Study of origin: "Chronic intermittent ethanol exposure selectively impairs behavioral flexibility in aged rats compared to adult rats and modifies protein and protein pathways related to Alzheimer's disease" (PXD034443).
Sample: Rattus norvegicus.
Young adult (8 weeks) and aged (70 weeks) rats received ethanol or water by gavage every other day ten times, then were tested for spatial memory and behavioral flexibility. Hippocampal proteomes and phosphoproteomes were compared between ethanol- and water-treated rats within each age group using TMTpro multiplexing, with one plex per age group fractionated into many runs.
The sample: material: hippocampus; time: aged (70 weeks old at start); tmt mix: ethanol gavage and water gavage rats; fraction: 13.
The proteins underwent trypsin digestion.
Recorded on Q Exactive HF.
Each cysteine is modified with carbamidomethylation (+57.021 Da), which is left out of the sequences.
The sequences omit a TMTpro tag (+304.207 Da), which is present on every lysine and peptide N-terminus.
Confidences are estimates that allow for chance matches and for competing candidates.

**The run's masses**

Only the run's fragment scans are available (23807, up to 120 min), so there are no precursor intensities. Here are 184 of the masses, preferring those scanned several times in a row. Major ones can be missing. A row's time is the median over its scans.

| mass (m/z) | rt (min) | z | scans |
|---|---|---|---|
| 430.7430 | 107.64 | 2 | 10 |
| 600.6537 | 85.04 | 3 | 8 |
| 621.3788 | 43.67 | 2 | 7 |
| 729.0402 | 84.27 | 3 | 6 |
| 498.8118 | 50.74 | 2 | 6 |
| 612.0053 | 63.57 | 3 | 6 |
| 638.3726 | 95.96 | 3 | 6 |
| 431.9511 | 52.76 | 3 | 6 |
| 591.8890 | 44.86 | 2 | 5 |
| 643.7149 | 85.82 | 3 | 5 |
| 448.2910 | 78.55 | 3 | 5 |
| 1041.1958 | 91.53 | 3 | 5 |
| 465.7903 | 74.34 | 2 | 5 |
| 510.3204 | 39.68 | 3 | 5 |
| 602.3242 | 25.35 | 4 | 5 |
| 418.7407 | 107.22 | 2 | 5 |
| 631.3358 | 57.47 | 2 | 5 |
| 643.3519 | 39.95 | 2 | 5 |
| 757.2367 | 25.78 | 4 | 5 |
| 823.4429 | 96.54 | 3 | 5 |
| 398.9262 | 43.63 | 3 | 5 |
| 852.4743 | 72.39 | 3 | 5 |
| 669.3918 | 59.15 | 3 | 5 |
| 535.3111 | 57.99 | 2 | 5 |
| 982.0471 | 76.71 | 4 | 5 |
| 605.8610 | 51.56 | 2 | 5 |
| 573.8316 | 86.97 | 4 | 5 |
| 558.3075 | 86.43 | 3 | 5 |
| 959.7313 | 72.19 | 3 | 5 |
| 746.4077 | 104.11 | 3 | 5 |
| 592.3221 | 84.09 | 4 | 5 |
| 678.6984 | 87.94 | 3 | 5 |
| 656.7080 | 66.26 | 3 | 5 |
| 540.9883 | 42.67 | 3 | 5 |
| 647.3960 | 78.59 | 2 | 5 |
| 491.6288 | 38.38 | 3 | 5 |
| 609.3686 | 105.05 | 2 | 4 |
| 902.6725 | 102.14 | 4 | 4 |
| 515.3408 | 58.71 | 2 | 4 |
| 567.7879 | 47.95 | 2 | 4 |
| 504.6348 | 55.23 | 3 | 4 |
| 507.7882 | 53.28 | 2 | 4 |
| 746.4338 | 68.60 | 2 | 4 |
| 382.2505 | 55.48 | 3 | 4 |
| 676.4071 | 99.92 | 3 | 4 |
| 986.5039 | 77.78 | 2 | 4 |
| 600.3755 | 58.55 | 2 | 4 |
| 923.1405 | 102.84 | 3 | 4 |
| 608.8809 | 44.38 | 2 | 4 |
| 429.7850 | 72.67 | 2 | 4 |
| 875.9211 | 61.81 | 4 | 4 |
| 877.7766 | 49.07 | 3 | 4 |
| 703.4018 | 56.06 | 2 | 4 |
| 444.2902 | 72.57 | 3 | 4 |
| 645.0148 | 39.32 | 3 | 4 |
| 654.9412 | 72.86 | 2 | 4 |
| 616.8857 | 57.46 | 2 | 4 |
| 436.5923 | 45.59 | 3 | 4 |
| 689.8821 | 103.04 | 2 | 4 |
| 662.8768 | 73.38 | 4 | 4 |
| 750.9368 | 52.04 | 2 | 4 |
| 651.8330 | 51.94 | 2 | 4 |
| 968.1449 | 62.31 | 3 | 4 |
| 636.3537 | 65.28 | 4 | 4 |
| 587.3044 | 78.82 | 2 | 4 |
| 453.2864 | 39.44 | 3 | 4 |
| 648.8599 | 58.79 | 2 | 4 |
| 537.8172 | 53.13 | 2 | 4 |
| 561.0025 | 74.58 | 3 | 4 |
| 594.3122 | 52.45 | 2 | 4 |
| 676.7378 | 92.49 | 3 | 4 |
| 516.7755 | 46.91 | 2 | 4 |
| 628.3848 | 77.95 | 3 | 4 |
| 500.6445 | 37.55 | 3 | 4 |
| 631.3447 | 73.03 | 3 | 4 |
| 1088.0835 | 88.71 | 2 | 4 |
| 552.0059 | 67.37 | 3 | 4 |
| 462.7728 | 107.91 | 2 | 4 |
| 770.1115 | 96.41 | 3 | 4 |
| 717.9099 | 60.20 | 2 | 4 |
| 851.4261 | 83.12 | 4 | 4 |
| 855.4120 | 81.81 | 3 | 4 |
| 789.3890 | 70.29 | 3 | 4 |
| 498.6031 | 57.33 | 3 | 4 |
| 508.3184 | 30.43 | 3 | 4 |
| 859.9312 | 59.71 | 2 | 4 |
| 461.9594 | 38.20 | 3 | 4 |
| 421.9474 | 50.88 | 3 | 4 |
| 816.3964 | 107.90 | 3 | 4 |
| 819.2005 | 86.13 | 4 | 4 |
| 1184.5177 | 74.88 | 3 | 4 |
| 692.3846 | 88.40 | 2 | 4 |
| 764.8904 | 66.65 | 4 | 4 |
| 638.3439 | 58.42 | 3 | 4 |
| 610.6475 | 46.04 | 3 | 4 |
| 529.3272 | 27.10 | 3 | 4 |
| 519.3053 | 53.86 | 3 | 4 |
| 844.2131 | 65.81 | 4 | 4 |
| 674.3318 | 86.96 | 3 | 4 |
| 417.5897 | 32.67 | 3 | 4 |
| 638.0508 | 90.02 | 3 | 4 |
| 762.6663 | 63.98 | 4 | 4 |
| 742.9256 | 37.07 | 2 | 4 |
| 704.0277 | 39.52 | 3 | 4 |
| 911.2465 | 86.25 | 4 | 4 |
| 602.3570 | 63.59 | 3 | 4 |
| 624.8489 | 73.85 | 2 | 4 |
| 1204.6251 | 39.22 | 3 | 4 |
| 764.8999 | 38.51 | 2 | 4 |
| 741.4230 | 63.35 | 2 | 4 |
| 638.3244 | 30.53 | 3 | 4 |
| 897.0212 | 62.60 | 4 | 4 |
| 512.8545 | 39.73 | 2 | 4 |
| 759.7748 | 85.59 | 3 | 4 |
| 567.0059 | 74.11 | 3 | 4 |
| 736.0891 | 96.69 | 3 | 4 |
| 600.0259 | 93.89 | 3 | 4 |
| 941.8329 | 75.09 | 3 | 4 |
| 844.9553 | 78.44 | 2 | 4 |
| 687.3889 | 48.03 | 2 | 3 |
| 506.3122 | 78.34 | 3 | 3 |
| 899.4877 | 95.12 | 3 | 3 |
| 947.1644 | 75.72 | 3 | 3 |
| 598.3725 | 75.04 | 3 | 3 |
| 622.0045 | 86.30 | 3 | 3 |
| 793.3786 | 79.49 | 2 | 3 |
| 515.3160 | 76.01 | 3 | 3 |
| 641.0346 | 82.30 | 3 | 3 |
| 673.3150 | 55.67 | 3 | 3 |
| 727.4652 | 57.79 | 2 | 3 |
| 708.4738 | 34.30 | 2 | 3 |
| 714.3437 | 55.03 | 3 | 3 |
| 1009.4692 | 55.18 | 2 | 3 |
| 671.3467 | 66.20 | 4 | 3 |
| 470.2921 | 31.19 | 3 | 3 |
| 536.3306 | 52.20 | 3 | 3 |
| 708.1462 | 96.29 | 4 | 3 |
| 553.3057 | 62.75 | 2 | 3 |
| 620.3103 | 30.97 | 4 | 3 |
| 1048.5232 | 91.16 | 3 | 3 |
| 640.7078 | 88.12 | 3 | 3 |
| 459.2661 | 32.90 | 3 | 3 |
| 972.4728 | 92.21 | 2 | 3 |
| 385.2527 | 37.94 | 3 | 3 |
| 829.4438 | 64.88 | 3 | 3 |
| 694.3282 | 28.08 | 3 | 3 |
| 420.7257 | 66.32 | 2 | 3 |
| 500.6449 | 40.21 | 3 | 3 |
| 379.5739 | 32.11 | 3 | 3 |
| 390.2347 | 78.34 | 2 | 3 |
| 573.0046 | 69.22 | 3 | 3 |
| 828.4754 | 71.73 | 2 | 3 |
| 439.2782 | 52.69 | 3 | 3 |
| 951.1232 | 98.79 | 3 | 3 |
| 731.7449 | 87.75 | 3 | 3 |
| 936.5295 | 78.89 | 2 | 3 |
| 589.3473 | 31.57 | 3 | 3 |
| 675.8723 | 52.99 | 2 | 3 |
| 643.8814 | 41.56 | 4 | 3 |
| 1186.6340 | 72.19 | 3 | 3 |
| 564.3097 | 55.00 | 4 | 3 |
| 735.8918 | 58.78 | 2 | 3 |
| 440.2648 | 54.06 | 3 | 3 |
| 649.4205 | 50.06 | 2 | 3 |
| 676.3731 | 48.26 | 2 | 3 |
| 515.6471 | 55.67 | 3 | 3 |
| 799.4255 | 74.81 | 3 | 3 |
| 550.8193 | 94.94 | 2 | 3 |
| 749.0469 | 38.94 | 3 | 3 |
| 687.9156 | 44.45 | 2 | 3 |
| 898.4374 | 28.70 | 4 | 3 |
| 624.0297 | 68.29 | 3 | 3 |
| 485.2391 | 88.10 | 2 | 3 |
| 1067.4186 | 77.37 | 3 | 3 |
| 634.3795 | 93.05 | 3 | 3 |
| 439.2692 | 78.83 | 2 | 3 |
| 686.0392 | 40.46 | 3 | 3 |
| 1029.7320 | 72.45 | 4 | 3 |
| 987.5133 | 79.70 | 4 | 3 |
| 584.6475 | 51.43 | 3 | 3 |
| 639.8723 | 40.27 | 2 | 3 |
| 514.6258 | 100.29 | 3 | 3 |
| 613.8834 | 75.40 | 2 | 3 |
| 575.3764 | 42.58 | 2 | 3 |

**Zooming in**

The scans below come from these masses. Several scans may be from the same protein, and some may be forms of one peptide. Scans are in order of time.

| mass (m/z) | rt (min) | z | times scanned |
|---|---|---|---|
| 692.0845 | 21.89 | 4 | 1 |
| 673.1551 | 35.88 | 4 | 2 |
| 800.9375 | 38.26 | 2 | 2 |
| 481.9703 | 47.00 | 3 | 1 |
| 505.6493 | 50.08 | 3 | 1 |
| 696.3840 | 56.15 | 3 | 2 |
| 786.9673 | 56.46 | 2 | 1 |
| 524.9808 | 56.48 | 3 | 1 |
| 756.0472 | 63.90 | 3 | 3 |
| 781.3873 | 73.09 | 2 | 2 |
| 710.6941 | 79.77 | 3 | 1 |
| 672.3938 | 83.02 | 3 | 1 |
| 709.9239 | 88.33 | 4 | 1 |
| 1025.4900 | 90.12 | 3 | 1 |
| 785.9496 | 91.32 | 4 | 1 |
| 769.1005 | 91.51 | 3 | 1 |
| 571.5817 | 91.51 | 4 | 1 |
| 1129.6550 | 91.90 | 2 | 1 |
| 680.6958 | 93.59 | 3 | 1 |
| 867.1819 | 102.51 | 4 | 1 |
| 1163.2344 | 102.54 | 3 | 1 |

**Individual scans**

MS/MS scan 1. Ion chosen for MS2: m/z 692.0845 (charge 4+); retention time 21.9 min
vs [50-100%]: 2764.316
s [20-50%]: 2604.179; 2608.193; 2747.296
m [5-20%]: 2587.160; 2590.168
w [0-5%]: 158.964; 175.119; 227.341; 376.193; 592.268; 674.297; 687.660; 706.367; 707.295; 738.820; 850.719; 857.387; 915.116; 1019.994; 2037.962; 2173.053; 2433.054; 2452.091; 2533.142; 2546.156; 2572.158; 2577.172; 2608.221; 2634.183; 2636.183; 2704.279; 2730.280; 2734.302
Interpreted peaks: 175.119: y1, 376.193: y3, 592.268: y5, 707.295: y6, 674.297: y12(2+), 738.820: y13(2+), 2037.962: y15
Call: QASDKEERPSQGDDSENSR, carrying a sodium ion in place of a proton (+21.982 Da) at an undetermined site (40%)
Protein: Afadin (Afdn, O35889), if the peptide is right

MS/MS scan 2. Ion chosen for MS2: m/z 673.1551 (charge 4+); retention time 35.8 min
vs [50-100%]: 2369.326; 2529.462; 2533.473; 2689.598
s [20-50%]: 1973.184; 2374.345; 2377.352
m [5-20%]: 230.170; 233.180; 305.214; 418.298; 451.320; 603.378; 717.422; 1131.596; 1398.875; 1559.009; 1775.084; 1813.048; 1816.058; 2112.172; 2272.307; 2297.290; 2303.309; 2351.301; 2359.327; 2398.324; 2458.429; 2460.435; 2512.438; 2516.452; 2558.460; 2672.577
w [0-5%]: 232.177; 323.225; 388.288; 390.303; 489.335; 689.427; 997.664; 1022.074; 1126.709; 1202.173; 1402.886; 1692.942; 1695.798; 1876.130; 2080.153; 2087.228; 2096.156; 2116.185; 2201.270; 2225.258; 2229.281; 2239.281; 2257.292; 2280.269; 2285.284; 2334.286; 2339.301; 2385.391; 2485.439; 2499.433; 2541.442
Interpreted peaks: 451.320: y1, 997.664: y3, 1126.709: y4, 1559.009: y5, 1775.084: y7, 1876.130: y8, 1973.184: y9, 2087.228: y10, 2201.270: y11, 2272.307: y12, 418.298: b1, 489.335: b2, 603.378: b3, 717.422: b4, 1131.596: b8, 1692.942: b10, 2239.281: b12, 390.303: a1, 689.427: a4, 2689.598: precursor, 305.214: cleaved tag
Call: IANNPTTDKENKK (99%)
Protein: Vav guanine nucleotide exchange factor 3 (Vav3, F1LWB1)

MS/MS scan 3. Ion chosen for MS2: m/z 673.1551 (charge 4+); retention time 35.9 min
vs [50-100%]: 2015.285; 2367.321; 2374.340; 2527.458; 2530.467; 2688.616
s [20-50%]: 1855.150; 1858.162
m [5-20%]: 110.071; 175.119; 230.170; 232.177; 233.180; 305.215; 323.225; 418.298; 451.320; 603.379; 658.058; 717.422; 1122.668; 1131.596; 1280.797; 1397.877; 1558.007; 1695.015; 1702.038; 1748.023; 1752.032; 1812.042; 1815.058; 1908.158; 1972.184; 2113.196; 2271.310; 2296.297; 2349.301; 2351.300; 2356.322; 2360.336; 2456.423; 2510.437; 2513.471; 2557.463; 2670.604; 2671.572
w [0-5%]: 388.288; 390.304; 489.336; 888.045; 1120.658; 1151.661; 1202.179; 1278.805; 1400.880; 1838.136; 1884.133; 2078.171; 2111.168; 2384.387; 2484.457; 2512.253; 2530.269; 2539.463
Same precursor as scan 2 and at about the same time. Shared peaks include scan 2's b1, b2, b3, b4, b8 and y1.
Interpreted peaks: 451.320: y1, 888.045: y7(2+), 418.298: b1, 489.336: b2, 603.379: b3, 717.422: b4, 1131.596: b8, 390.304: a1, 305.215: cleaved tag
Call: IANNPTTDKENKK (90%)
Protein: Vav guanine nucleotide exchange factor 3 (Vav3, F1LWB1)

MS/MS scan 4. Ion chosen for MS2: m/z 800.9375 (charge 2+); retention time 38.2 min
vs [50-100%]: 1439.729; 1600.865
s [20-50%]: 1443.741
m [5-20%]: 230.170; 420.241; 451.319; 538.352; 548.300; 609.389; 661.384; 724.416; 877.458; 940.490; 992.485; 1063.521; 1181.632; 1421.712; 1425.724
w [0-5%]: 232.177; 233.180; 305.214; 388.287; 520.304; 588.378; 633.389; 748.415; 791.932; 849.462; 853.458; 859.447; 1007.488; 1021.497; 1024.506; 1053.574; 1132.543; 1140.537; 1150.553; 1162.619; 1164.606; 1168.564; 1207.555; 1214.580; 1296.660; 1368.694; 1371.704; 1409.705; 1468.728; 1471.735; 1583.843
Interpreted peaks: 451.319: y1, 538.352: y2, 609.389: y3, 724.416: y4, 853.458: y5, 940.490: y6, 1053.574: y7, 1181.632: y8, 420.241: b1, 548.300: b2, 661.384: b3, 748.415: b4, 877.458: b5, 992.485: b6, 1063.521: b7, 1150.553: b8, 1164.606: y8-NH3, 859.447: b5-H2O, 1132.543: b8-H2O, 520.304: a2, 633.389: a3, 849.462: a5, 791.932: precursor-H2O(2+), 1600.865: precursor, 305.214: cleaved tag
Call: DQLSEDASK (99%)
Protein: Secretogranin-2 (Scg2, P10362)

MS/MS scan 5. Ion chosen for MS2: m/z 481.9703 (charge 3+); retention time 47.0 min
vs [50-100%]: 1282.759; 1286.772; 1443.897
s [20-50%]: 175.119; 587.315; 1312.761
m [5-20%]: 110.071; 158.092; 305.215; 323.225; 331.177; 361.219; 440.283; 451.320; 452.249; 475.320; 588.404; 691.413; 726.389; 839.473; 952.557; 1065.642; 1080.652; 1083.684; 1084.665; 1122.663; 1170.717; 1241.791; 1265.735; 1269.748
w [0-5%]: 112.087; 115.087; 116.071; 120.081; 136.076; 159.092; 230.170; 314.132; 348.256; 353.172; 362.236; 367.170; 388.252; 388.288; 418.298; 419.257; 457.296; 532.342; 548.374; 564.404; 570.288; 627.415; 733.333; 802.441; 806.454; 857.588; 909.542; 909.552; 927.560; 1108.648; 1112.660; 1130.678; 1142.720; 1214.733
Interpreted peaks: 175.119: y1, 361.219: y3, 587.315: y5, 362.236: b1, 475.320: b2, 588.404: b3, 857.588: b5, 1083.684: b7, 1170.717: b8, 158.092: y1-NH3, 570.288: y5-NH3, 726.389: y6-NH3, 839.473: y7-NH3, 952.557: y8-NH3, 1065.642: y9-NH3, 1142.720: a8, 1443.897: precursor, 314.132: internal PES, 112.087: immonium R-NH3, 305.215: cleaved tag
Call: GILLRPESVR (99%)
Protein: Creatine kinase U-type, mitochondrial (Ckmt1, P25809)

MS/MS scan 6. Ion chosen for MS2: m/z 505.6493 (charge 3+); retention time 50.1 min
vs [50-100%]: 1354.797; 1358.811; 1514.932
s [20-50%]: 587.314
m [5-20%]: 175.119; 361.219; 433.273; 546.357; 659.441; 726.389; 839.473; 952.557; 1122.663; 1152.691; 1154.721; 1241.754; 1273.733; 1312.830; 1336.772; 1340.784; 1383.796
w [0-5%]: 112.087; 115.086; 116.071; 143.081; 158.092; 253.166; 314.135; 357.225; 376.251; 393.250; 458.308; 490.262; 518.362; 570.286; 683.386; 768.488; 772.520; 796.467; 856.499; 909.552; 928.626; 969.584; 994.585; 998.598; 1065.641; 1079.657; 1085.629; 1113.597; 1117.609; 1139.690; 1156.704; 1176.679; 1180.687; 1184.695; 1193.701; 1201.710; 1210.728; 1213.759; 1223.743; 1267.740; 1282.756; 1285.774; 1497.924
Compared with scan 5, this peptide measures about 71.04 Da heavier. The peaks in common include scan 5's y1, y3 and y5. Shifted by that mass: scan 5's b1 to 433.273 (b2 here), b2 to 546.357 (b3 here), b3 to 659.441 (b4 here), b5 to 928.626 (b6 here), b7 to 1154.721 (b8 here).
Interpreted peaks: 175.119: y1, 361.219: y3, 490.262: y4, 587.314: y5, 856.499: y7, 969.584: y8, 1139.690: y10, 376.251: b1, 433.273: b2, 546.357: b3, 659.441: b4, 772.520: b5, 928.626: b6, 1154.721: b8, 1241.754: b9, 158.092: y1-NH3, 570.286: y5-NH3, 726.389: y6-NH3, 839.473: y7-NH3, 952.557: y8-NH3, 1065.641: y9-NH3, 1122.663: y10-NH3, 1223.743: b9-H2O, 518.362: a3, 1213.759: a9, 1514.932: precursor, 314.135: internal PES, 112.087: immonium R-NH3
Call: AGILLRPESVR (99%)
Protein: Creatine kinase U-type, mitochondrial (Ckmt1, P25809)

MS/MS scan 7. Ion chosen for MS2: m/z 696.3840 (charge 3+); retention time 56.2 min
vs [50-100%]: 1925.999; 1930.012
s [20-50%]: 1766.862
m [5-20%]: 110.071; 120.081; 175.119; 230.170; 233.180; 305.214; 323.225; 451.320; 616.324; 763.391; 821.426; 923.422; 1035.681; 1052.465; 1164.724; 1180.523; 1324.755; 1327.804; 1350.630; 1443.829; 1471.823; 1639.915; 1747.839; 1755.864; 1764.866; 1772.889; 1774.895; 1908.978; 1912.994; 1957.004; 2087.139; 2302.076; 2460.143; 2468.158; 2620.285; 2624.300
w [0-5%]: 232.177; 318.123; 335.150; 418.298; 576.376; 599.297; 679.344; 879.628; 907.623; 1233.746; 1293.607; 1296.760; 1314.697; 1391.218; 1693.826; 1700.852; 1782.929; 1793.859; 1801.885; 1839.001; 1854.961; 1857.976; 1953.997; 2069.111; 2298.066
Interpreted peaks: 175.119: y1, 335.150: y2, 616.324: y5, 763.391: y6, 923.422: y7, 1052.465: y8, 1180.523: y9, 1293.607: y10, 1350.630: y11, 907.623: b3, 1035.681: b4, 1164.724: b5, 1324.755: b6, 1471.823: b7, 1639.915: b9, 318.123: y2-NH3, 599.297: y5-NH3, 879.628: a3, 1296.760: a6, 1443.829: a7, 2087.139: precursor, 120.081: immonium F, 305.214: cleaved tag
Call: KGLQECFPAICR (99%)
Protein: WD repeat-containing protein 7 (Wdr7, Q9ERH3)

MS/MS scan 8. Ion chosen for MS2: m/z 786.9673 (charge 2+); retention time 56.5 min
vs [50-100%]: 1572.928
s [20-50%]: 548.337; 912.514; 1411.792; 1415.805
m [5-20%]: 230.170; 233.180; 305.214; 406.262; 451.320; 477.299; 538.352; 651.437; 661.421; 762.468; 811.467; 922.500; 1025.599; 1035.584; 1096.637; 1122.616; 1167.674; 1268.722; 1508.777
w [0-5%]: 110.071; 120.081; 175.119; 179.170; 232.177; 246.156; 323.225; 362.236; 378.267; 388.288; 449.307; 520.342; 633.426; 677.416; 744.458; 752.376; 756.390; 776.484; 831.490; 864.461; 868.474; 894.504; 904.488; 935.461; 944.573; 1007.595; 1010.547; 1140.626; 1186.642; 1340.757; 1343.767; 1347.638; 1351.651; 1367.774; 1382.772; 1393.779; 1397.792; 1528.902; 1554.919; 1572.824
Interpreted peaks: 451.320: y1, 538.352: y2, 651.437: y3, 811.467: y4, 912.514: y5, 1025.599: y6, 1096.637: y7, 1167.674: y8, 406.262: b1, 477.299: b2, 548.337: b3, 661.421: b4, 762.468: b5, 922.500: b6, 1035.584: b7, 1122.616: b8, 633.426: y3-H2O, 894.504: y5-H2O, 1007.595: y6-H2O, 744.458: b5-H2O, 904.488: b6-H2O, 378.267: a1, 449.307: a2, 520.342: a3, 1572.928: precursor, 305.214: cleaved tag
Call: TAAITCLSK (99%)
Protein: WD repeat-containing protein 7 (Wdr7, Q9ERH3)

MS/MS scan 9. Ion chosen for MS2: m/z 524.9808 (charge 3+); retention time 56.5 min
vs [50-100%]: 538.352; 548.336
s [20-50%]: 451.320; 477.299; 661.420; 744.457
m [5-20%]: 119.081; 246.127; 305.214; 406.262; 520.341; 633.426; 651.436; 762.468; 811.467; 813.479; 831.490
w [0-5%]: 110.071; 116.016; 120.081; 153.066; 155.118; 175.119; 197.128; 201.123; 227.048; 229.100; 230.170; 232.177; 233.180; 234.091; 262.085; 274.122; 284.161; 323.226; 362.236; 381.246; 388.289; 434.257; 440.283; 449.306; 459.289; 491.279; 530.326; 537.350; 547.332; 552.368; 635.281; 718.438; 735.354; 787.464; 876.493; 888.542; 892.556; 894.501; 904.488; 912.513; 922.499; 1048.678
Same neutral mass as scan 8, in a different charge state and at about the same time. Recurring here: scan 8's b4, b5, b6, y1, y2, y3, y4 and y5.
Interpreted peaks: 451.320: y1, 538.352: y2, 651.436: y3, 811.467: y4, 912.513: y5, 406.262: b1, 477.299: b2, 548.336: b3, 661.420: b4, 762.468: b5, 922.499: b6, 633.426: y3-H2O, 894.501: y5-H2O, 459.289: b2-H2O, 530.326: b3-H2O, 744.457: b5-H2O, 904.488: b6-H2O, 449.306: a2, 520.341: a3, 201.123: internal LS, 234.091: internal TC-CO, 246.127: internal CL-CO, 262.085: internal TC, 274.122: internal CL, 305.214: cleaved tag
Call: TAAITCLSK (99%)
Protein: WD repeat-containing protein 7 (Wdr7, Q9ERH3)

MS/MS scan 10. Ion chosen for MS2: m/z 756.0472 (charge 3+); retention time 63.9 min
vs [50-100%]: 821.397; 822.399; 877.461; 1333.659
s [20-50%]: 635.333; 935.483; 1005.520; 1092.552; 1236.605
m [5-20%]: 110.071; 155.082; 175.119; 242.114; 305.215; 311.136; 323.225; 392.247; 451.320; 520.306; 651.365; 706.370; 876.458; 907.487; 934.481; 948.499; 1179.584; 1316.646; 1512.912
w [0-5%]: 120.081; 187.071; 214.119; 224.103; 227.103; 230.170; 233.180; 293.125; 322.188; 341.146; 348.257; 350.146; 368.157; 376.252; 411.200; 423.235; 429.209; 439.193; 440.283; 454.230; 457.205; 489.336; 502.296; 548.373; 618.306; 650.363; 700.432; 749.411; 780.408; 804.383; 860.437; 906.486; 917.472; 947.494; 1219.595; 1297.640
Interpreted peaks: 175.119: y1, 322.188: y2, 423.235: y3, 650.363: y5, 876.458: y7, 947.494: y8, 618.306: y12(2+), 392.247: b1, 520.306: b2, 635.333: b3, 706.370: b4, 821.397: b5, 934.481: b6, 502.296: b2-H2O, 906.486: a6, 224.103: internal PGS-H2O, 242.114: internal PGS, 341.146: internal PEN, 454.230: internal PENL, 457.205: internal PGSSGA, 120.081: immonium F, 305.215: cleaved tag
Call: SQDADLPGSSGAPENLTFR (99%)
Protein: Afadin (Afdn, O35889)

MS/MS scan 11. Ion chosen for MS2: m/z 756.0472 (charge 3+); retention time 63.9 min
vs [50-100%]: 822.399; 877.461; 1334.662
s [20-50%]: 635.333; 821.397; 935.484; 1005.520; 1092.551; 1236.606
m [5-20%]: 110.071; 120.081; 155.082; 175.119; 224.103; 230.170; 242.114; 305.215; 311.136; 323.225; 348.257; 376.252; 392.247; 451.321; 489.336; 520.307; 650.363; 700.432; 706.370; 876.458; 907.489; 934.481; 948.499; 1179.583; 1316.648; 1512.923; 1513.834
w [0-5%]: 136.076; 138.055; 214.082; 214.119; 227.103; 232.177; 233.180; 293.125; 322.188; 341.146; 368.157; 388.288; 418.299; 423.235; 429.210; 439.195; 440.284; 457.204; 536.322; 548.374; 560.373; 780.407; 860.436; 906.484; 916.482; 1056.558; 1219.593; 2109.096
Same precursor as scan 10 and at about the same time. Recurring here: that scan's b4, b5, b6, y1, y2, y3, y5 and y7.
Interpreted peaks: 175.119: y1, 322.188: y2, 423.235: y3, 536.322: y4, 650.363: y5, 876.458: y7, 392.247: b1, 520.307: b2, 635.333: b3, 706.370: b4, 821.397: b5, 934.481: b6, 906.484: a6, 224.103: internal PGS-H2O, 242.114: internal PGS, 341.146: internal PEN, 457.204: internal PGSSGA, 120.081: immonium F, 305.215: cleaved tag
Call: SQDADLPGSSGAPENLTFR (99%)
Protein: Afadin (Afdn, O35889)

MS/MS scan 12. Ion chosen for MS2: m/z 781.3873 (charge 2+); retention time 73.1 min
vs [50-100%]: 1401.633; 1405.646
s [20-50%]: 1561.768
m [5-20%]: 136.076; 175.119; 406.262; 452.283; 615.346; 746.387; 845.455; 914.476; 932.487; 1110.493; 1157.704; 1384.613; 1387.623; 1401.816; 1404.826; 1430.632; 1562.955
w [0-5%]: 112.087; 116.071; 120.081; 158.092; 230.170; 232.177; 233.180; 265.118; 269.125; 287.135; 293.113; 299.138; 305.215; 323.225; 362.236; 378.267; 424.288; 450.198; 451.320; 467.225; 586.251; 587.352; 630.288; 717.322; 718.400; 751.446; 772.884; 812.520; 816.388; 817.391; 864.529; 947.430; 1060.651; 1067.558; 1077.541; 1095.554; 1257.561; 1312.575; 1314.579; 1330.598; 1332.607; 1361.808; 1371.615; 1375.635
Interpreted peaks: 175.119: y1, 467.225: y3, 630.288: y4, 717.322: y5, 816.388: y6, 947.430: y7, 1110.493: y8, 452.283: b1, 615.346: b2, 746.387: b3, 845.455: b4, 932.487: b5, 1095.554: b6, 158.092: y1-NH3, 287.135: y2-NH3, 450.198: y3-NH3, 914.476: b5-H2O, 1077.541: b6-H2O, 424.288: a1, 587.352: a2, 1067.558: a6, 1561.768: precursor, 112.087: immonium R-NH3, 120.081: immonium F, 136.076: immonium Y, 305.215: cleaved tag, 817.391: y6 isotope
Call: FYMVSYYER (99%)
Protein: WD repeat-containing protein 7 (Wdr7, Q9ERH3)
Probably co-isolated: TPPVLPAPLTPR, 2+, precursor 781.98. Ions: 751.446: y7, 812.520: b5, 864.529: y8, 1060.651: y10, 1157.704: y11

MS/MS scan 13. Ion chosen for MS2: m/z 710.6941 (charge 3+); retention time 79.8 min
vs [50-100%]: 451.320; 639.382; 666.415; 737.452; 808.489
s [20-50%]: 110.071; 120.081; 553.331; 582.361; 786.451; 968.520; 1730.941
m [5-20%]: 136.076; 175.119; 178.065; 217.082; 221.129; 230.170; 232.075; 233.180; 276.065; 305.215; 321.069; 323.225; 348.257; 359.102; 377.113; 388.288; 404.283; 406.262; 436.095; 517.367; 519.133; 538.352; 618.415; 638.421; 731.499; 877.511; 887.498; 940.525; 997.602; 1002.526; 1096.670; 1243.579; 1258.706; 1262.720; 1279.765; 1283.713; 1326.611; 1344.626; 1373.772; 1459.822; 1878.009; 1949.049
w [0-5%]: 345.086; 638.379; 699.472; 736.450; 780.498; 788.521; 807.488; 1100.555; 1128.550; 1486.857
Interpreted peaks: 451.320: y1, 582.361: y2, 639.382: y3, 786.451: y4, 887.498: y5, 1002.526: y6, 406.262: b1, 553.331: b2, 666.415: b3, 737.452: b4, 808.489: b5, 968.520: b6, 1128.550: b7, 1243.579: b8, 1344.626: b9, 1326.611: b9-H2O, 638.421: a3, 780.498: a5, 940.525: a6, 1100.555: a7, 217.082: internal DT, 232.075: internal AC, 276.065: internal CD, 321.069: internal CC, 359.102: internal CDT-H2O, 377.113: internal CDT, 436.095: internal CCD, 120.081: immonium F, 305.215: cleaved tag
Call: TFLAACCDTFGMK (99%)
Protein: Vav guanine nucleotide exchange factor 3 (Vav3, F1LWB1)

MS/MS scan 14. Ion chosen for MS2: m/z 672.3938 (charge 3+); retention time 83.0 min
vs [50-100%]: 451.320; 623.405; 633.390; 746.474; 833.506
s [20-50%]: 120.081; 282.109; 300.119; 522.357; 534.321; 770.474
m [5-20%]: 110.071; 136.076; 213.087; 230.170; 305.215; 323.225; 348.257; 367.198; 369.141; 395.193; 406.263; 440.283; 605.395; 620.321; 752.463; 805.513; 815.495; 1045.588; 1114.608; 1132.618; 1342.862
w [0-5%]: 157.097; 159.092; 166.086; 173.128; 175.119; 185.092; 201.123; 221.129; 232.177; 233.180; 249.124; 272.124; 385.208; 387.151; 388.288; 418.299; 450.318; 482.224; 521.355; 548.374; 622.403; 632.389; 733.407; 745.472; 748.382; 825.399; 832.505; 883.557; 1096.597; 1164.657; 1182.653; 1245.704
Interpreted peaks: 451.320: y1, 522.357: y2, 623.405: y3, 770.474: y4, 883.557: y5, 406.263: b1, 534.321: b2, 633.390: b3, 746.474: b4, 833.506: b5, 1045.588: b7, 1132.618: b8, 1245.704: b9, 752.463: y4-H2O, 1164.657: y8-H2O, 815.495: b5-H2O, 1114.608: b8-H2O, 605.395: a3, 805.513: a5, 157.097: internal SP-CO, 173.128: internal LS-CO, 185.092: internal SP, 201.123: internal LS, 213.087: internal PD, 221.129: internal FT-CO, 249.124: internal FT, 282.109: internal SPD-H2O, 300.119: internal SPD, 387.151: internal SPDS, 120.081: immonium F, 305.215: cleaved tag
Call: TQVLSPDSLFTAK (99%)
Protein: Afadin (Afdn, O35889)

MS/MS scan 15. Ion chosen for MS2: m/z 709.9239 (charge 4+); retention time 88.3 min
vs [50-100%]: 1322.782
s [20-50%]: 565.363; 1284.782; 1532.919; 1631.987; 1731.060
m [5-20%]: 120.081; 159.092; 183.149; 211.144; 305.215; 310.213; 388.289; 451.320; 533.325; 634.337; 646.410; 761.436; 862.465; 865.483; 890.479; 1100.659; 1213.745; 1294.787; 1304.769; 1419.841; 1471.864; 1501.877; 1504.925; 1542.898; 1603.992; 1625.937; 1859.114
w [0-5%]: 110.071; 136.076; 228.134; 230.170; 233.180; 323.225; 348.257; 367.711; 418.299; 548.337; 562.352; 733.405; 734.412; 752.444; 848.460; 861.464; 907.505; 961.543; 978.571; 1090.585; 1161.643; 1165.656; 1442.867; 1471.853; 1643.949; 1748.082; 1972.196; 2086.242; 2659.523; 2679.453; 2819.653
Interpreted peaks: 451.320: y1, 565.363: y2, 865.483: y4, 978.571: y5, 1304.769: y8, 418.299: b1, 533.325: b2, 646.410: b3, 761.436: b4, 890.479: b5, 1322.782: b6, 1419.841: b7, 1532.919: b8, 1631.987: b9, 1731.060: b10, 1859.114: b11, 1972.196: b12, 2086.242: b13, 548.337: y2-NH3, 734.412: y3-NH3, 367.711: y3-NH3(2+), 848.460: y4-NH3, 961.543: y5-NH3, 1294.787: a6, 1504.925: a8, 1603.992: a9, 183.149: internal PL-CO, 211.144: internal PL, 228.134: internal VQ, 310.213: internal PLV, 562.352: internal EK, 159.092: immonium W, 305.215: cleaved tag
Call: LDIDEKPLVVQLNWNK (99%)
Protein: Afadin (Afdn, O35889)

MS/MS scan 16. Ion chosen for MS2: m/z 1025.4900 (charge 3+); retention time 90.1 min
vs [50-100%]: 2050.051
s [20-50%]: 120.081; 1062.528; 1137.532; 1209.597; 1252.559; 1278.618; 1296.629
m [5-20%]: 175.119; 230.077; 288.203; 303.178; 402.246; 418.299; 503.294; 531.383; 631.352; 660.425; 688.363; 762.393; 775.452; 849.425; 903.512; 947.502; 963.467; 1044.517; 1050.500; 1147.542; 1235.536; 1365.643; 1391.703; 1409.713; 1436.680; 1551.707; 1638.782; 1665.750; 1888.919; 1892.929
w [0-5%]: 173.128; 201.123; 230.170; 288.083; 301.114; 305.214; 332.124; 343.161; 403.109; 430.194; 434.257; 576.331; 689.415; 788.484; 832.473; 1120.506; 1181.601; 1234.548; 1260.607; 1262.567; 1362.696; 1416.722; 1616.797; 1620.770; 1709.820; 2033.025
Interpreted peaks: 175.119: y1, 303.178: y2, 402.246: y3, 503.294: y4, 631.352: y5, 762.393: y6, 849.425: y7, 963.467: y8, 1050.500: y9, 1137.532: y10, 1252.559: y11, 1365.643: y12, 1436.680: y13, 1551.707: y14, 1665.750: y15, 418.299: b1, 531.383: b2, 660.425: b3, 775.452: b4, 832.473: b5, 947.502: b6, 1062.528: b7, 1209.597: b8, 1296.629: b9, 1409.713: b10, 1638.782: b12, 1709.820: b13, 1120.506: y10-NH3, 1234.548: y11-H2O, 1235.536: y11-NH3, 1044.517: b7-H2O, 1278.618: b9-H2O, 1391.703: b10-H2O, 1620.770: b12-H2O, 1181.601: a8, 173.128: internal SL-CO, 201.123: internal SL, 230.077: internal ND, 288.083: internal DGD, 301.114: internal NDA, 343.161: internal LND, 403.109: internal DGDD, 430.194: internal SLND, 120.081: immonium F, 305.214: cleaved tag
Call: LLEDGDDFSLNDALDSSNSMQTVQR (99%)
Protein: Keratin, type I cytoskeletal 18 (Krt18, Q5BJY9) (or a close relative)

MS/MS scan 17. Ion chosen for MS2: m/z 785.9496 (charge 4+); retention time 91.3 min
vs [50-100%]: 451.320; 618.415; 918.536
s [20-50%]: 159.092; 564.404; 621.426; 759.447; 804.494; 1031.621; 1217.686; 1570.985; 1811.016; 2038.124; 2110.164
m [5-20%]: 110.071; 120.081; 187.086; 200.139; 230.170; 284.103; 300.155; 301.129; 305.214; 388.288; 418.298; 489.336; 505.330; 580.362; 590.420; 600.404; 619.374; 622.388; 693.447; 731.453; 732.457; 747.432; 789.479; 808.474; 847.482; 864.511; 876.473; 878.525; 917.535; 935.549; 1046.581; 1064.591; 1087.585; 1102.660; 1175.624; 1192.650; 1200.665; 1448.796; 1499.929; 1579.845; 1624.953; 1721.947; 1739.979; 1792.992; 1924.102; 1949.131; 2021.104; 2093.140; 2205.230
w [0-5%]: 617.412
Interpreted peaks: 451.320: y1, 564.404: y2, 621.426: y3, 864.511: y5, 935.549: y6, 1064.591: y7, 1192.650: y8, 1624.953: y9, 1739.979: y10, 1811.016: y11, 1924.102: y12, 2110.164: y14, 418.298: b1, 505.330: b2, 618.415: b3, 804.494: b4, 918.536: b5, 1031.621: b6, 1102.660: b7, 1217.686: b8, 1949.131: b12, 732.457: y4-H2O, 847.482: y5-NH3, 917.535: y6-H2O, 1046.581: y7-H2O, 1175.624: y8-NH3, 1792.992: y11-H2O, 2021.104: y13-H2O, 2093.140: y14-NH3, 2205.230: y15-H2O, 600.404: b3-H2O, 1200.665: b8-NH3, 590.420: a3, 300.155: internal IAD, 301.129: internal WN, 619.374: internal ADK, 747.432: internal ADKQ, 159.092: immonium W, 305.214: cleaved tag
Call: LSIWNIADIADKQEANEGLK (99%)
Protein: WD repeat-containing protein 7 (Wdr7, Q9ERH3)

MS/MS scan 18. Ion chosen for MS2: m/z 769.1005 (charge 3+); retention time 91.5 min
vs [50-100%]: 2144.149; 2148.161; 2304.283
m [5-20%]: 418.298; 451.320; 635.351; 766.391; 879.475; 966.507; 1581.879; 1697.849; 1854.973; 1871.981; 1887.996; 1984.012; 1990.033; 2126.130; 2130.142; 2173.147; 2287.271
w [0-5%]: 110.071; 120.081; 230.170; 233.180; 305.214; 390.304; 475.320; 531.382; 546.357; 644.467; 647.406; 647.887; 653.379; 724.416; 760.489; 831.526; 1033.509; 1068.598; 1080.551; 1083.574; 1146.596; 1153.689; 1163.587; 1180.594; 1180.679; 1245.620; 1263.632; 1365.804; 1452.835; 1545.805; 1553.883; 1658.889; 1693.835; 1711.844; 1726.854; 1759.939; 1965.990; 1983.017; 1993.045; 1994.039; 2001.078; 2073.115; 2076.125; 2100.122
Interpreted peaks: -
Call: not identified

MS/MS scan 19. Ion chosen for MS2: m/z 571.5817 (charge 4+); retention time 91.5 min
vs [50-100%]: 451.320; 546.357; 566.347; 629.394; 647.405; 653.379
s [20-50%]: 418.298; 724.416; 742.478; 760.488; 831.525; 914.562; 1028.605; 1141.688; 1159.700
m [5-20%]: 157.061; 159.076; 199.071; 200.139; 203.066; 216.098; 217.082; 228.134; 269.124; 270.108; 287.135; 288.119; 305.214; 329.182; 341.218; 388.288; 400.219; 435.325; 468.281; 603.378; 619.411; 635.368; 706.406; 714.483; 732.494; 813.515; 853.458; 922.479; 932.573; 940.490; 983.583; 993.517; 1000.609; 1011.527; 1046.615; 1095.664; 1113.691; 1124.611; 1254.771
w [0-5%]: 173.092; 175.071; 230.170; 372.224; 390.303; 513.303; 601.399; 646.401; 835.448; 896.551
Interpreted peaks: 451.320: y1, 566.347: y2, 653.379: y3, 724.416: y4, 853.458: y5, 940.490: y6, 1011.527: y7, 1124.611: y8, 418.298: b1, 546.357: b2, 647.405: b3, 760.488: b4, 831.525: b5, 932.573: b6, 1046.615: b7, 1159.700: b8, 635.368: y3-H2O, 706.406: y4-H2O, 835.448: y5-H2O, 922.479: y6-H2O, 993.517: y7-H2O, 629.394: b3-H2O, 742.478: b4-H2O, 813.515: b5-H2O, 914.562: b6-H2O, 1028.605: b7-H2O, 1141.688: b8-H2O, 1254.771: b9-H2O, 390.303: a1, 619.411: a3, 732.494: a4, 159.076: internal AS, 173.092: internal AT, 175.071: internal SD-CO, 199.071: internal SE-H2O, 200.139: internal NL-CO, 203.066: internal SD, 216.098: internal TN, 217.082: internal SE, 228.134: internal NL, 269.124: internal ATN-H2O, 270.108: internal ASE-H2O, 287.135: internal ATN, 288.119: internal ASE, 329.182: internal TNL, 341.218: internal NLL, 400.219: internal LATN, 305.214: cleaved tag
Call: LQTLATNLLASEASDK (99%)
Protein: WD repeat-containing protein 7 (Wdr7, Q9ERH3)

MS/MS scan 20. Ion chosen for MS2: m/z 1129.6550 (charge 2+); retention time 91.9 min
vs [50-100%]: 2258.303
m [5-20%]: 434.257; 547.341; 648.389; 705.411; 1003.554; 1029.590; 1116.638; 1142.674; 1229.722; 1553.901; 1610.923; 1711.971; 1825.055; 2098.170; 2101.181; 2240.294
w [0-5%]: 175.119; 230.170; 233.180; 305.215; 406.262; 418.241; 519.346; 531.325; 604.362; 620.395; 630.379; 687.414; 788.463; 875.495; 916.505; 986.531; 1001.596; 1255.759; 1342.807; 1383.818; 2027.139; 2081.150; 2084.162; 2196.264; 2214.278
Interpreted peaks: 175.119: y1, 418.241: y4, 531.325: y5, 687.414: y7, 788.463: y8, 875.495: y9, 1003.554: y10, 1116.638: y11, 1229.722: y12, 1342.807: y13, 1553.901: y15, 1610.923: y16, 1711.971: y17, 1825.055: y18, 434.257: b1, 547.341: b2, 648.389: b3, 705.411: b4, 916.505: b6, 1029.590: b7, 1142.674: b8, 1255.759: b9, 1383.818: b10, 986.531: y10-NH3, 630.379: b3-H2O, 406.262: a1, 519.346: a2, 620.395: a3, 1001.596: a7, 2258.303: precursor, 305.215: cleaved tag
Call: ELTGPNLLIQSTGVLTAAR (99%)
Protein: Ecotropic viral integration site 2A (Evi2a, A6HH89)

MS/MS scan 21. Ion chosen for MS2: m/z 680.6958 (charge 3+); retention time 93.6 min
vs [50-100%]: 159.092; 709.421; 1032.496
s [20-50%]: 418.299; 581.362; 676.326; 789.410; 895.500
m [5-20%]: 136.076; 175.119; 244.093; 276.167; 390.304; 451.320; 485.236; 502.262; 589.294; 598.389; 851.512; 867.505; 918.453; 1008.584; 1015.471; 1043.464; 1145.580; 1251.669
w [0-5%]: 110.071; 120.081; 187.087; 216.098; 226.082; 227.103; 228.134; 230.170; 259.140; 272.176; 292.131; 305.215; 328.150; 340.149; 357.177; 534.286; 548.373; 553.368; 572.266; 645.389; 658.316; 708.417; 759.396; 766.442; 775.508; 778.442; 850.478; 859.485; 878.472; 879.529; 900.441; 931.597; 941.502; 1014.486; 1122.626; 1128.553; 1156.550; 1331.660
Interpreted peaks: 175.119: y1, 276.167: y2, 502.262: y4, 589.294: y5, 676.326: y6, 789.410: y7, 918.453: y8, 1032.496: y9, 1145.580: y10, 1331.660: y11, 418.299: b1, 581.362: b2, 709.421: b3, 895.500: b4, 1008.584: b5, 1122.626: b6, 1251.669: b7, 259.140: y2-NH3, 485.236: y4-NH3, 572.266: y5-NH3, 658.316: y6-H2O, 900.441: y8-H2O, 1014.486: y9-H2O, 1015.471: y9-NH3, 1128.553: y10-NH3, 878.472: b4-NH3, 390.304: a1, 553.368: a2, 867.505: a4, 216.098: internal NE-CO, 226.082: internal NE-H2O, 227.103: internal PE, 228.134: internal IN, 244.093: internal NE, 292.131: internal YQ, 328.150: internal PET, 357.177: internal INE, 136.076: immonium Y, 159.092: immonium W, 305.215: cleaved tag
Call: IYQWINELSSPETR (99%)
Protein: CCR4-NOT transcription complex subunit 9 (Cnot9, Q5PQL2)

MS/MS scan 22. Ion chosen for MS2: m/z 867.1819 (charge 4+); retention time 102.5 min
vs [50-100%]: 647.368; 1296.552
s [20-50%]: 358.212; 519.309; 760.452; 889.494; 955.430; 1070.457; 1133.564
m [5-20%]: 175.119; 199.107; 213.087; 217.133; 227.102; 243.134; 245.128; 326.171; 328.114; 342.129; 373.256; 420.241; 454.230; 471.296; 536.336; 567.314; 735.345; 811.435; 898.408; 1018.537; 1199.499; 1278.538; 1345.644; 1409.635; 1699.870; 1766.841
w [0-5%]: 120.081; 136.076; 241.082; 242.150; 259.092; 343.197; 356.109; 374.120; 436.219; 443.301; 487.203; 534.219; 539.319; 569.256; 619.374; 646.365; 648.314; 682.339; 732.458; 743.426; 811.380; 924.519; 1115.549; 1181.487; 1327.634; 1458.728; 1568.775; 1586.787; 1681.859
Interpreted peaks: 175.119: y1, 373.256: y3, 648.314: y5, 735.345: y6, 898.408: y7, 955.430: y8, 1070.457: y9, 1199.499: y10, 1296.552: y11, 1409.635: y12, 1766.841: y15, 420.241: b1, 519.309: b2, 647.368: b3, 760.452: b4, 889.494: b5, 1018.537: b6, 1133.564: b7, 1345.644: b9, 1458.728: b10, 1586.787: b11, 1699.870: b12, 1181.487: y10-H2O, 1278.538: y11-H2O, 743.426: b4-NH3, 1115.549: b7-H2O, 1327.634: b9-H2O, 1568.775: b11-H2O, 1681.859: b12-H2O, 619.374: a3, 732.458: a4, 199.107: internal PE-CO, 213.087: internal DP, 217.133: internal PF-CO, 227.102: internal PE, 241.082: internal EE-H2O, 242.150: internal QL, 243.134: internal LE, 245.128: internal PF, 259.092: internal EE, 326.171: internal PDL, 328.114: internal DPD, 342.129: internal EDP, 356.109: internal EED-H2O, 358.212: internal LPF, 374.120: internal EED, 454.230: internal PDLQ, 471.296: internal LPFL, 487.203: internal LEED, 567.314: internal PDLQL, 120.081: immonium F, 136.076: immonium Y
Call: DVQLEEDPDLQLPFLLPEDGYSCDVVR (99%)
Protein: Afadin (Afdn, O35889)

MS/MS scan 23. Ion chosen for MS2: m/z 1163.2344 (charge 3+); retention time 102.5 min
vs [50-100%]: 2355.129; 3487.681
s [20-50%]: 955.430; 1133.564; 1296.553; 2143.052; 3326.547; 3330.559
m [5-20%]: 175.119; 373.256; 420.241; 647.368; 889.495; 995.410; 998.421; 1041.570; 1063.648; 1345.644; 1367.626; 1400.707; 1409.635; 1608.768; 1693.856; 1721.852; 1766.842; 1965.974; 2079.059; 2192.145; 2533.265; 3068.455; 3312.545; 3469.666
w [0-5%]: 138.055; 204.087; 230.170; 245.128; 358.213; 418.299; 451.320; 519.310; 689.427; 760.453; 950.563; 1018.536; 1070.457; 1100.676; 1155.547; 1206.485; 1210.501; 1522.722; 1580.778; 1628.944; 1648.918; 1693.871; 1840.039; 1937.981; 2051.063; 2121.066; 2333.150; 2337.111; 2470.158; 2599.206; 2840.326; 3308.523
Compared with scan 22, the neutral mass is about 21.98 Da heavier. Recurring here: scan 22's b7, y1, y3, y8, y9, y11, y12 and y15. Moved by the same mass: that scan's b9 to 1367.626, b11 to 1608.768, b12 to 1721.852.
Interpreted peaks: 175.119: y1, 373.256: y3, 955.430: y8, 1070.457: y9, 1296.553: y11, 1409.635: y12, 1522.722: y13, 1766.842: y15, 2121.066: y18, 2355.129: y20, 2470.158: y21, 2599.206: y22, 3068.455: y26, 420.241: b1, 519.310: b2, 647.368: b3, 760.453: b4, 889.495: b5, 1018.536: b6, 1133.564: b7, 1367.626: b9, 1608.768: b11, 1721.852: b12, 1965.974: b14, 2079.059: b15, 2192.145: b16, 2533.265: b19, 2337.111: y20-H2O, 1580.778: a11, 1693.856: a12, 1937.981: a14, 2051.063: a15, 3487.681: precursor, 245.128: internal PF, 358.213: internal LPF
Call: DVQLEEDPDLQLPFLLPEDGYSCDVVR plus a sodium ion in place of a proton (+21.982 Da), site not determined (90%)
Protein: Afadin (Afdn, O35889)

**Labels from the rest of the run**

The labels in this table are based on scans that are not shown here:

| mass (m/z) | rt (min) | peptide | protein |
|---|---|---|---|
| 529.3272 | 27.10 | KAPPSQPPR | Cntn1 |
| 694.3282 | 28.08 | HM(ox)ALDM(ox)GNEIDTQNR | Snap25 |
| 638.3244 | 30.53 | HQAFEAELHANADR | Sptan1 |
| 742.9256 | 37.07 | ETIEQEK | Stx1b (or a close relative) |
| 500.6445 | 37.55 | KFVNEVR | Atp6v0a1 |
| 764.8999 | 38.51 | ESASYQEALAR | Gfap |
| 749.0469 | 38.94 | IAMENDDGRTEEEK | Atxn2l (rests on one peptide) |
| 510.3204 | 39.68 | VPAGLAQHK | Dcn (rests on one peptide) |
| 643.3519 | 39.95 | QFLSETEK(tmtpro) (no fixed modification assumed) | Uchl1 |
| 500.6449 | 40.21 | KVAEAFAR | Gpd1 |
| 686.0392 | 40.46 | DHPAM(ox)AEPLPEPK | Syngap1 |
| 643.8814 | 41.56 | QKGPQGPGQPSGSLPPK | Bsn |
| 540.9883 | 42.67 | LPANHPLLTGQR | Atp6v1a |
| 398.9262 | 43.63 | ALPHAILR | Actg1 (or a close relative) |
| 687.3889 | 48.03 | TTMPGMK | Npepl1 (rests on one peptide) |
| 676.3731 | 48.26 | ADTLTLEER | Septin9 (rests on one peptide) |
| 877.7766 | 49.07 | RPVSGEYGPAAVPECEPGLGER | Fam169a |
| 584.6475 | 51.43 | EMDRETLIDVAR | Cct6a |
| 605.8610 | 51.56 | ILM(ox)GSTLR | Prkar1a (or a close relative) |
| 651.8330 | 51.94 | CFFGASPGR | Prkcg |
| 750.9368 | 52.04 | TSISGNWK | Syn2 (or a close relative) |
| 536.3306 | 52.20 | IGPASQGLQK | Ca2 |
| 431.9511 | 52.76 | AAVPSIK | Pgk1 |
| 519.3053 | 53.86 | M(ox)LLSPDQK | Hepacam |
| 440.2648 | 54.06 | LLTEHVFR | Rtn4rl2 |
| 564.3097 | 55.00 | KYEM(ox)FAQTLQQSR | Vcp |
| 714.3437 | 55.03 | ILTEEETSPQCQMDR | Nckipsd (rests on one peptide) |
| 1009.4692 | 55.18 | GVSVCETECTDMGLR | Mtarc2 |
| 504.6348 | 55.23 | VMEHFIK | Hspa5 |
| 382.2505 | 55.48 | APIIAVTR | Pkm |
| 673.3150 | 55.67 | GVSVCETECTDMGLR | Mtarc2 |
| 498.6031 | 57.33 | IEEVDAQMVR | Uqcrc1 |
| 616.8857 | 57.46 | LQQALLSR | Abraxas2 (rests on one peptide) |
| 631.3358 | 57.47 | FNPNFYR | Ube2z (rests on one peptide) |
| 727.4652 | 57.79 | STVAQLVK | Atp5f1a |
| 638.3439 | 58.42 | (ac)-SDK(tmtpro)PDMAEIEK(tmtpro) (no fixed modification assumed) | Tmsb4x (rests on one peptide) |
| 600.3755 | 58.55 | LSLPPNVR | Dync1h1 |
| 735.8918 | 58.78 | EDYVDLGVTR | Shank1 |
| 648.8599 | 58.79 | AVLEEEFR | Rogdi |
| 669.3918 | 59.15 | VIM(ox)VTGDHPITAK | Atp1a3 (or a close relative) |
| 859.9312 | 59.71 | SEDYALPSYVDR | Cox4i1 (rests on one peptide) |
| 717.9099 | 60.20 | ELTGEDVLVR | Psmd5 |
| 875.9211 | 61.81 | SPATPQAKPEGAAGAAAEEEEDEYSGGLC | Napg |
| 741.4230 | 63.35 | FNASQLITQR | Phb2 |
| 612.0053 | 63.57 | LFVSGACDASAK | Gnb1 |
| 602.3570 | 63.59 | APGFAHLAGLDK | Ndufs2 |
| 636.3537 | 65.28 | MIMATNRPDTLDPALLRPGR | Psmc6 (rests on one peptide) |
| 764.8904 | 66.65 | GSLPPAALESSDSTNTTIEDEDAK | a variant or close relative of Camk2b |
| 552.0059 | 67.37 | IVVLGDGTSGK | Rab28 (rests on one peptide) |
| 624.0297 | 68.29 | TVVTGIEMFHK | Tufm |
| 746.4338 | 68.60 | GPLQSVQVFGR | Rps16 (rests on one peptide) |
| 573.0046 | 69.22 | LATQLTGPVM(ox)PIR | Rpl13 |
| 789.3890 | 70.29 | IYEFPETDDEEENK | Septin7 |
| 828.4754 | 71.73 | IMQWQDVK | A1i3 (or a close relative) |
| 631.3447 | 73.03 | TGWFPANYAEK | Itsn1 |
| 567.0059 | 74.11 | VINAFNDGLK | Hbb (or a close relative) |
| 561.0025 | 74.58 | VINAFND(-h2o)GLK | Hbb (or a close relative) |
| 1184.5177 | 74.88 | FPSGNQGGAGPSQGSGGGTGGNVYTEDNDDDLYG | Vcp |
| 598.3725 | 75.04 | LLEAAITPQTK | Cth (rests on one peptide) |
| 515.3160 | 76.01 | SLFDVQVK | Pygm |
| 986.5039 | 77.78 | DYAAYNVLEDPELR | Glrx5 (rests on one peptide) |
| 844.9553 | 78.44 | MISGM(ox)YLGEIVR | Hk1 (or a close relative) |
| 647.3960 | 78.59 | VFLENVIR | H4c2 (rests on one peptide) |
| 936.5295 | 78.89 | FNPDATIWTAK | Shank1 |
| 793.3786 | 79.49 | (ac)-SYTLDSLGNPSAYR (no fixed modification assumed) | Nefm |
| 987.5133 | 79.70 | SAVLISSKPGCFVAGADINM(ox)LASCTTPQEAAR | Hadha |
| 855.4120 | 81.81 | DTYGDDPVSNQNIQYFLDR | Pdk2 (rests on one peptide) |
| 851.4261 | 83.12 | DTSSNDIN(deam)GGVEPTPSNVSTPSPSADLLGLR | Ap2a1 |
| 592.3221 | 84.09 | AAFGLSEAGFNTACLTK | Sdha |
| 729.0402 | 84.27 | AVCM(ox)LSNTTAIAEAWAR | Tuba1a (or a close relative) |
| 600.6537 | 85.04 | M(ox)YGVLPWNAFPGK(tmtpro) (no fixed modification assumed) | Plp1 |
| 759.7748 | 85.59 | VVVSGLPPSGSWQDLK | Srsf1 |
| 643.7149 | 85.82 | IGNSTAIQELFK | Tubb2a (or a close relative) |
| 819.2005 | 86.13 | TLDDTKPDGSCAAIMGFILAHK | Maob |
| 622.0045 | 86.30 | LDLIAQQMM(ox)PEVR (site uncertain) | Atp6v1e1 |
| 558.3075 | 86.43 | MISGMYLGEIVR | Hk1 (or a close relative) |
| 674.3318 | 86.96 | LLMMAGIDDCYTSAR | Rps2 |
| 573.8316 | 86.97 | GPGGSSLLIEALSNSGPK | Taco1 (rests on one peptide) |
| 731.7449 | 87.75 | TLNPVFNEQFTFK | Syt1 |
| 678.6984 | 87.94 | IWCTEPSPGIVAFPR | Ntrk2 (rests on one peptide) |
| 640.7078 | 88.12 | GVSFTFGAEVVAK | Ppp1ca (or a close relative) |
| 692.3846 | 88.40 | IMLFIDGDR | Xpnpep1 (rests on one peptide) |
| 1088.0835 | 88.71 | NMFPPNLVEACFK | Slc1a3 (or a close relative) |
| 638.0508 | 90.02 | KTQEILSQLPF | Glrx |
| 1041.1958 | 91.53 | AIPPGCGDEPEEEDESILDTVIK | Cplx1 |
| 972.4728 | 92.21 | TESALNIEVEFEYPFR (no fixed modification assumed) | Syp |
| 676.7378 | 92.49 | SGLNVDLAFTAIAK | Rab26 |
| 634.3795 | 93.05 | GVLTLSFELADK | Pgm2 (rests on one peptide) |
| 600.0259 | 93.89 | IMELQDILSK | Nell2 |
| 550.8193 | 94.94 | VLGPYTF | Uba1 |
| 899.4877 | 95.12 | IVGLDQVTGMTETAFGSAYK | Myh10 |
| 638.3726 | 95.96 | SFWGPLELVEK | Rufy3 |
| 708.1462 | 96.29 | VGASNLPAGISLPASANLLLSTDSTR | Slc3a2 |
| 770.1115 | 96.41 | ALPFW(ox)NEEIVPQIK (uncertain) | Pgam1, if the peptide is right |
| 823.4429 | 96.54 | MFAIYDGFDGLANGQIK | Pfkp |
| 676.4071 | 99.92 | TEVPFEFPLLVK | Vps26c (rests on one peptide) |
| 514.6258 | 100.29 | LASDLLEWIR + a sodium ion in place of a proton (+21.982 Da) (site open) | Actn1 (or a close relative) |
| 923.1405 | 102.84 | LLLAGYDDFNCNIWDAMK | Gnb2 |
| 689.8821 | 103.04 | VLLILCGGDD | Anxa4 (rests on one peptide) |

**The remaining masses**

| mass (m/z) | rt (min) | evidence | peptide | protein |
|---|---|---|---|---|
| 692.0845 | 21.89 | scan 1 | QASDKEERPSQGDDSENSR + a sodium ion in place of a proton (+21.982 Da) (site open) (only a guess) | Afdn, if the peptide is right |
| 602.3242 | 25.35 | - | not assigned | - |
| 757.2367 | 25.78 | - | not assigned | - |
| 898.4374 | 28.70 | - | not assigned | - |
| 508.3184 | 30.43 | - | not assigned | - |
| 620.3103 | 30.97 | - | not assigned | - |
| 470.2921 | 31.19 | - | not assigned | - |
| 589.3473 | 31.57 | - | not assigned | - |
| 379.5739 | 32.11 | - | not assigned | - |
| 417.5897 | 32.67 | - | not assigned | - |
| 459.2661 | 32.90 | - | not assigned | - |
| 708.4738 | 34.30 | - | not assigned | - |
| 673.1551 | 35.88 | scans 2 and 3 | IANNPTTDKENKK | Vav3 |
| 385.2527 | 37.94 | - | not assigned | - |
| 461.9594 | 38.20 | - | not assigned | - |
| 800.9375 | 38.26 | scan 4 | DQLSEDASK | Scg2 |
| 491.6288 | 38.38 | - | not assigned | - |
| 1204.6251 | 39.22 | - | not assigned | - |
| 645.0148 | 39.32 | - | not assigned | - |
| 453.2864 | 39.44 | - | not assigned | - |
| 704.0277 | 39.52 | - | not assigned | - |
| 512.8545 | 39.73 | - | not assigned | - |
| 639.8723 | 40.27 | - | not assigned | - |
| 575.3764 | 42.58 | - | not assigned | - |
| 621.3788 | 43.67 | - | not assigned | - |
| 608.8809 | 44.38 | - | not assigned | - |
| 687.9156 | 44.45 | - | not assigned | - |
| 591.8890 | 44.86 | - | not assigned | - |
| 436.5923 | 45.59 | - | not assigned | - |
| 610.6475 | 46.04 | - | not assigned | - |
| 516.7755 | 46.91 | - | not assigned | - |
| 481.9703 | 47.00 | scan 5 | GILLRPESVR | Ckmt1 |
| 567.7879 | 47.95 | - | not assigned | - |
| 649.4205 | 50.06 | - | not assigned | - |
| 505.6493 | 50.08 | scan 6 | AGILLRPESVR | Ckmt1 |
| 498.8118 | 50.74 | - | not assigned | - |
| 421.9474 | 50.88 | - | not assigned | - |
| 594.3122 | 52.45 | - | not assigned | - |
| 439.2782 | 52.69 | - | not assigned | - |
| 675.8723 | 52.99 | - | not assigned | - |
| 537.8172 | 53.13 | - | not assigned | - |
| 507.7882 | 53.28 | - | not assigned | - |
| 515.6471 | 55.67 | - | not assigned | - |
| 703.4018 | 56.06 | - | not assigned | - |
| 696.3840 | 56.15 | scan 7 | KGLQECFPAICR | Wdr7 |
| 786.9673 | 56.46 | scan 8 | TAAITCLSK | Wdr7 |
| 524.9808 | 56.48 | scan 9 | TAAITCLSK | Wdr7 |
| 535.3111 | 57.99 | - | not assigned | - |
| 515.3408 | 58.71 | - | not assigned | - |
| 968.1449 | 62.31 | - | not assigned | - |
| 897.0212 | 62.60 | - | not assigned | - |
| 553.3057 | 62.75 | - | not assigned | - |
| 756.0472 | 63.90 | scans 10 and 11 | SQDADLPGSSGAPENLTFR | Afdn |
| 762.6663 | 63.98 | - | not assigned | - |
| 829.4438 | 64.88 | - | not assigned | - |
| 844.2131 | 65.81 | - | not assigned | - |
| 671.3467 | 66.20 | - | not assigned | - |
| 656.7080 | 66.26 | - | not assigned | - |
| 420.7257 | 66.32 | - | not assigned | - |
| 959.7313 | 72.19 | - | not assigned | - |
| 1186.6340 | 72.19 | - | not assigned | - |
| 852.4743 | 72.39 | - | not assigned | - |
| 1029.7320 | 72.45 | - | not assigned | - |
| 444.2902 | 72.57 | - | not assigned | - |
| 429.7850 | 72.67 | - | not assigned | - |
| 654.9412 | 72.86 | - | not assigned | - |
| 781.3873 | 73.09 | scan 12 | FYMVSYYER | Wdr7 |
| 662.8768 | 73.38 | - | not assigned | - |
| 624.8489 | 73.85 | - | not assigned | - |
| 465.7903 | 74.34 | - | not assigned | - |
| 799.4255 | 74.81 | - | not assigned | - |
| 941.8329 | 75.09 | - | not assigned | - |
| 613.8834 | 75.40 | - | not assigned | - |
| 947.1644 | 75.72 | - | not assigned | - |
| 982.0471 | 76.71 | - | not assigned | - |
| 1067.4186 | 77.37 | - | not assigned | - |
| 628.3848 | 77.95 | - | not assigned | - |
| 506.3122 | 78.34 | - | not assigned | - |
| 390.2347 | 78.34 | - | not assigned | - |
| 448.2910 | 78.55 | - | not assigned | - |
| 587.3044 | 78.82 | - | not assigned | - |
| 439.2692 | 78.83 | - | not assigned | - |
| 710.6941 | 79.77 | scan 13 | TFLAACCDTFGMK | Vav3 |
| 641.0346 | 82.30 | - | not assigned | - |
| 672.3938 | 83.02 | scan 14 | TQVLSPDSLFTAK | Afdn |
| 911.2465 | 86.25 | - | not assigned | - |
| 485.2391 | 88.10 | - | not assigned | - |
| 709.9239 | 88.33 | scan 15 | LDIDEKPLVVQLNWNK | Afdn |
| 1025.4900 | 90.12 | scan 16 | LLEDGDDFSLNDALDSSNSMQTVQR | Krt18 (or a close relative) |
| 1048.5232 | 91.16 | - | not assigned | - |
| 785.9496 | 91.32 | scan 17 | LSIWNIADIADKQEANEGLK | Wdr7 |
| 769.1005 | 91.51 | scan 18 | not assigned | - |
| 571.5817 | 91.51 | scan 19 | LQTLATNLLASEASDK | Wdr7 |
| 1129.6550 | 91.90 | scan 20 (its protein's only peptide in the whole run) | ELTGPNLLIQSTGVLTAAR | Evi2a (rests on one peptide) |
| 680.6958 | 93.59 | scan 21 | IYQWINELSSPETR | Cnot9 |
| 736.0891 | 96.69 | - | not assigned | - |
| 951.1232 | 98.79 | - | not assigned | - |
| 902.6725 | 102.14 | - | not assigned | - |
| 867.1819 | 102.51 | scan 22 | DVQLEEDPDLQLPFLLPEDGYSCDVVR | Afdn |
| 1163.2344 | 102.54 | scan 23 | DVQLEEDPDLQLPFLLPEDGYSCDVVR with a sodium ion in place of a proton (+21.982 Da); the site is not settled | Afdn |
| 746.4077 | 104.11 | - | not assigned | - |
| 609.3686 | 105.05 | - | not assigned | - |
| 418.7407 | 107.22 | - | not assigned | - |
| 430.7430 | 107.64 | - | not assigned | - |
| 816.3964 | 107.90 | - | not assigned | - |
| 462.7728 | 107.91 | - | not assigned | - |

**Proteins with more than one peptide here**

- Scans 2, 3 and 13: 2 peptides of Vav guanine nucleotide exchange factor 3 (Vav3, F1LWB1). These scans cover residues 77-89 and 452-464 of its 875 residues.
- Scans 5 and 6: 2 peptides of Creatine kinase U-type, mitochondrial (Ckmt1, P25809). These scans cover residues 28-38 of its 418 residues.
- Scans 7, 8, 9, 12, 17 and 19: 5 peptides of WD repeat-containing protein 7 (Wdr7, Q9ERH3). These scans cover residues 64-72, 353-372, 648-663 and 1342-1362 of its 1488 residues.
- Scans 10, 11, 14, 15, 22 and 23: 4 peptides of Afadin (Afdn, O35889). These scans cover residues 104-119, 927-953, 1722-1734 and 1779-1797 of its 1829 residues. Scan 1 may belong here too.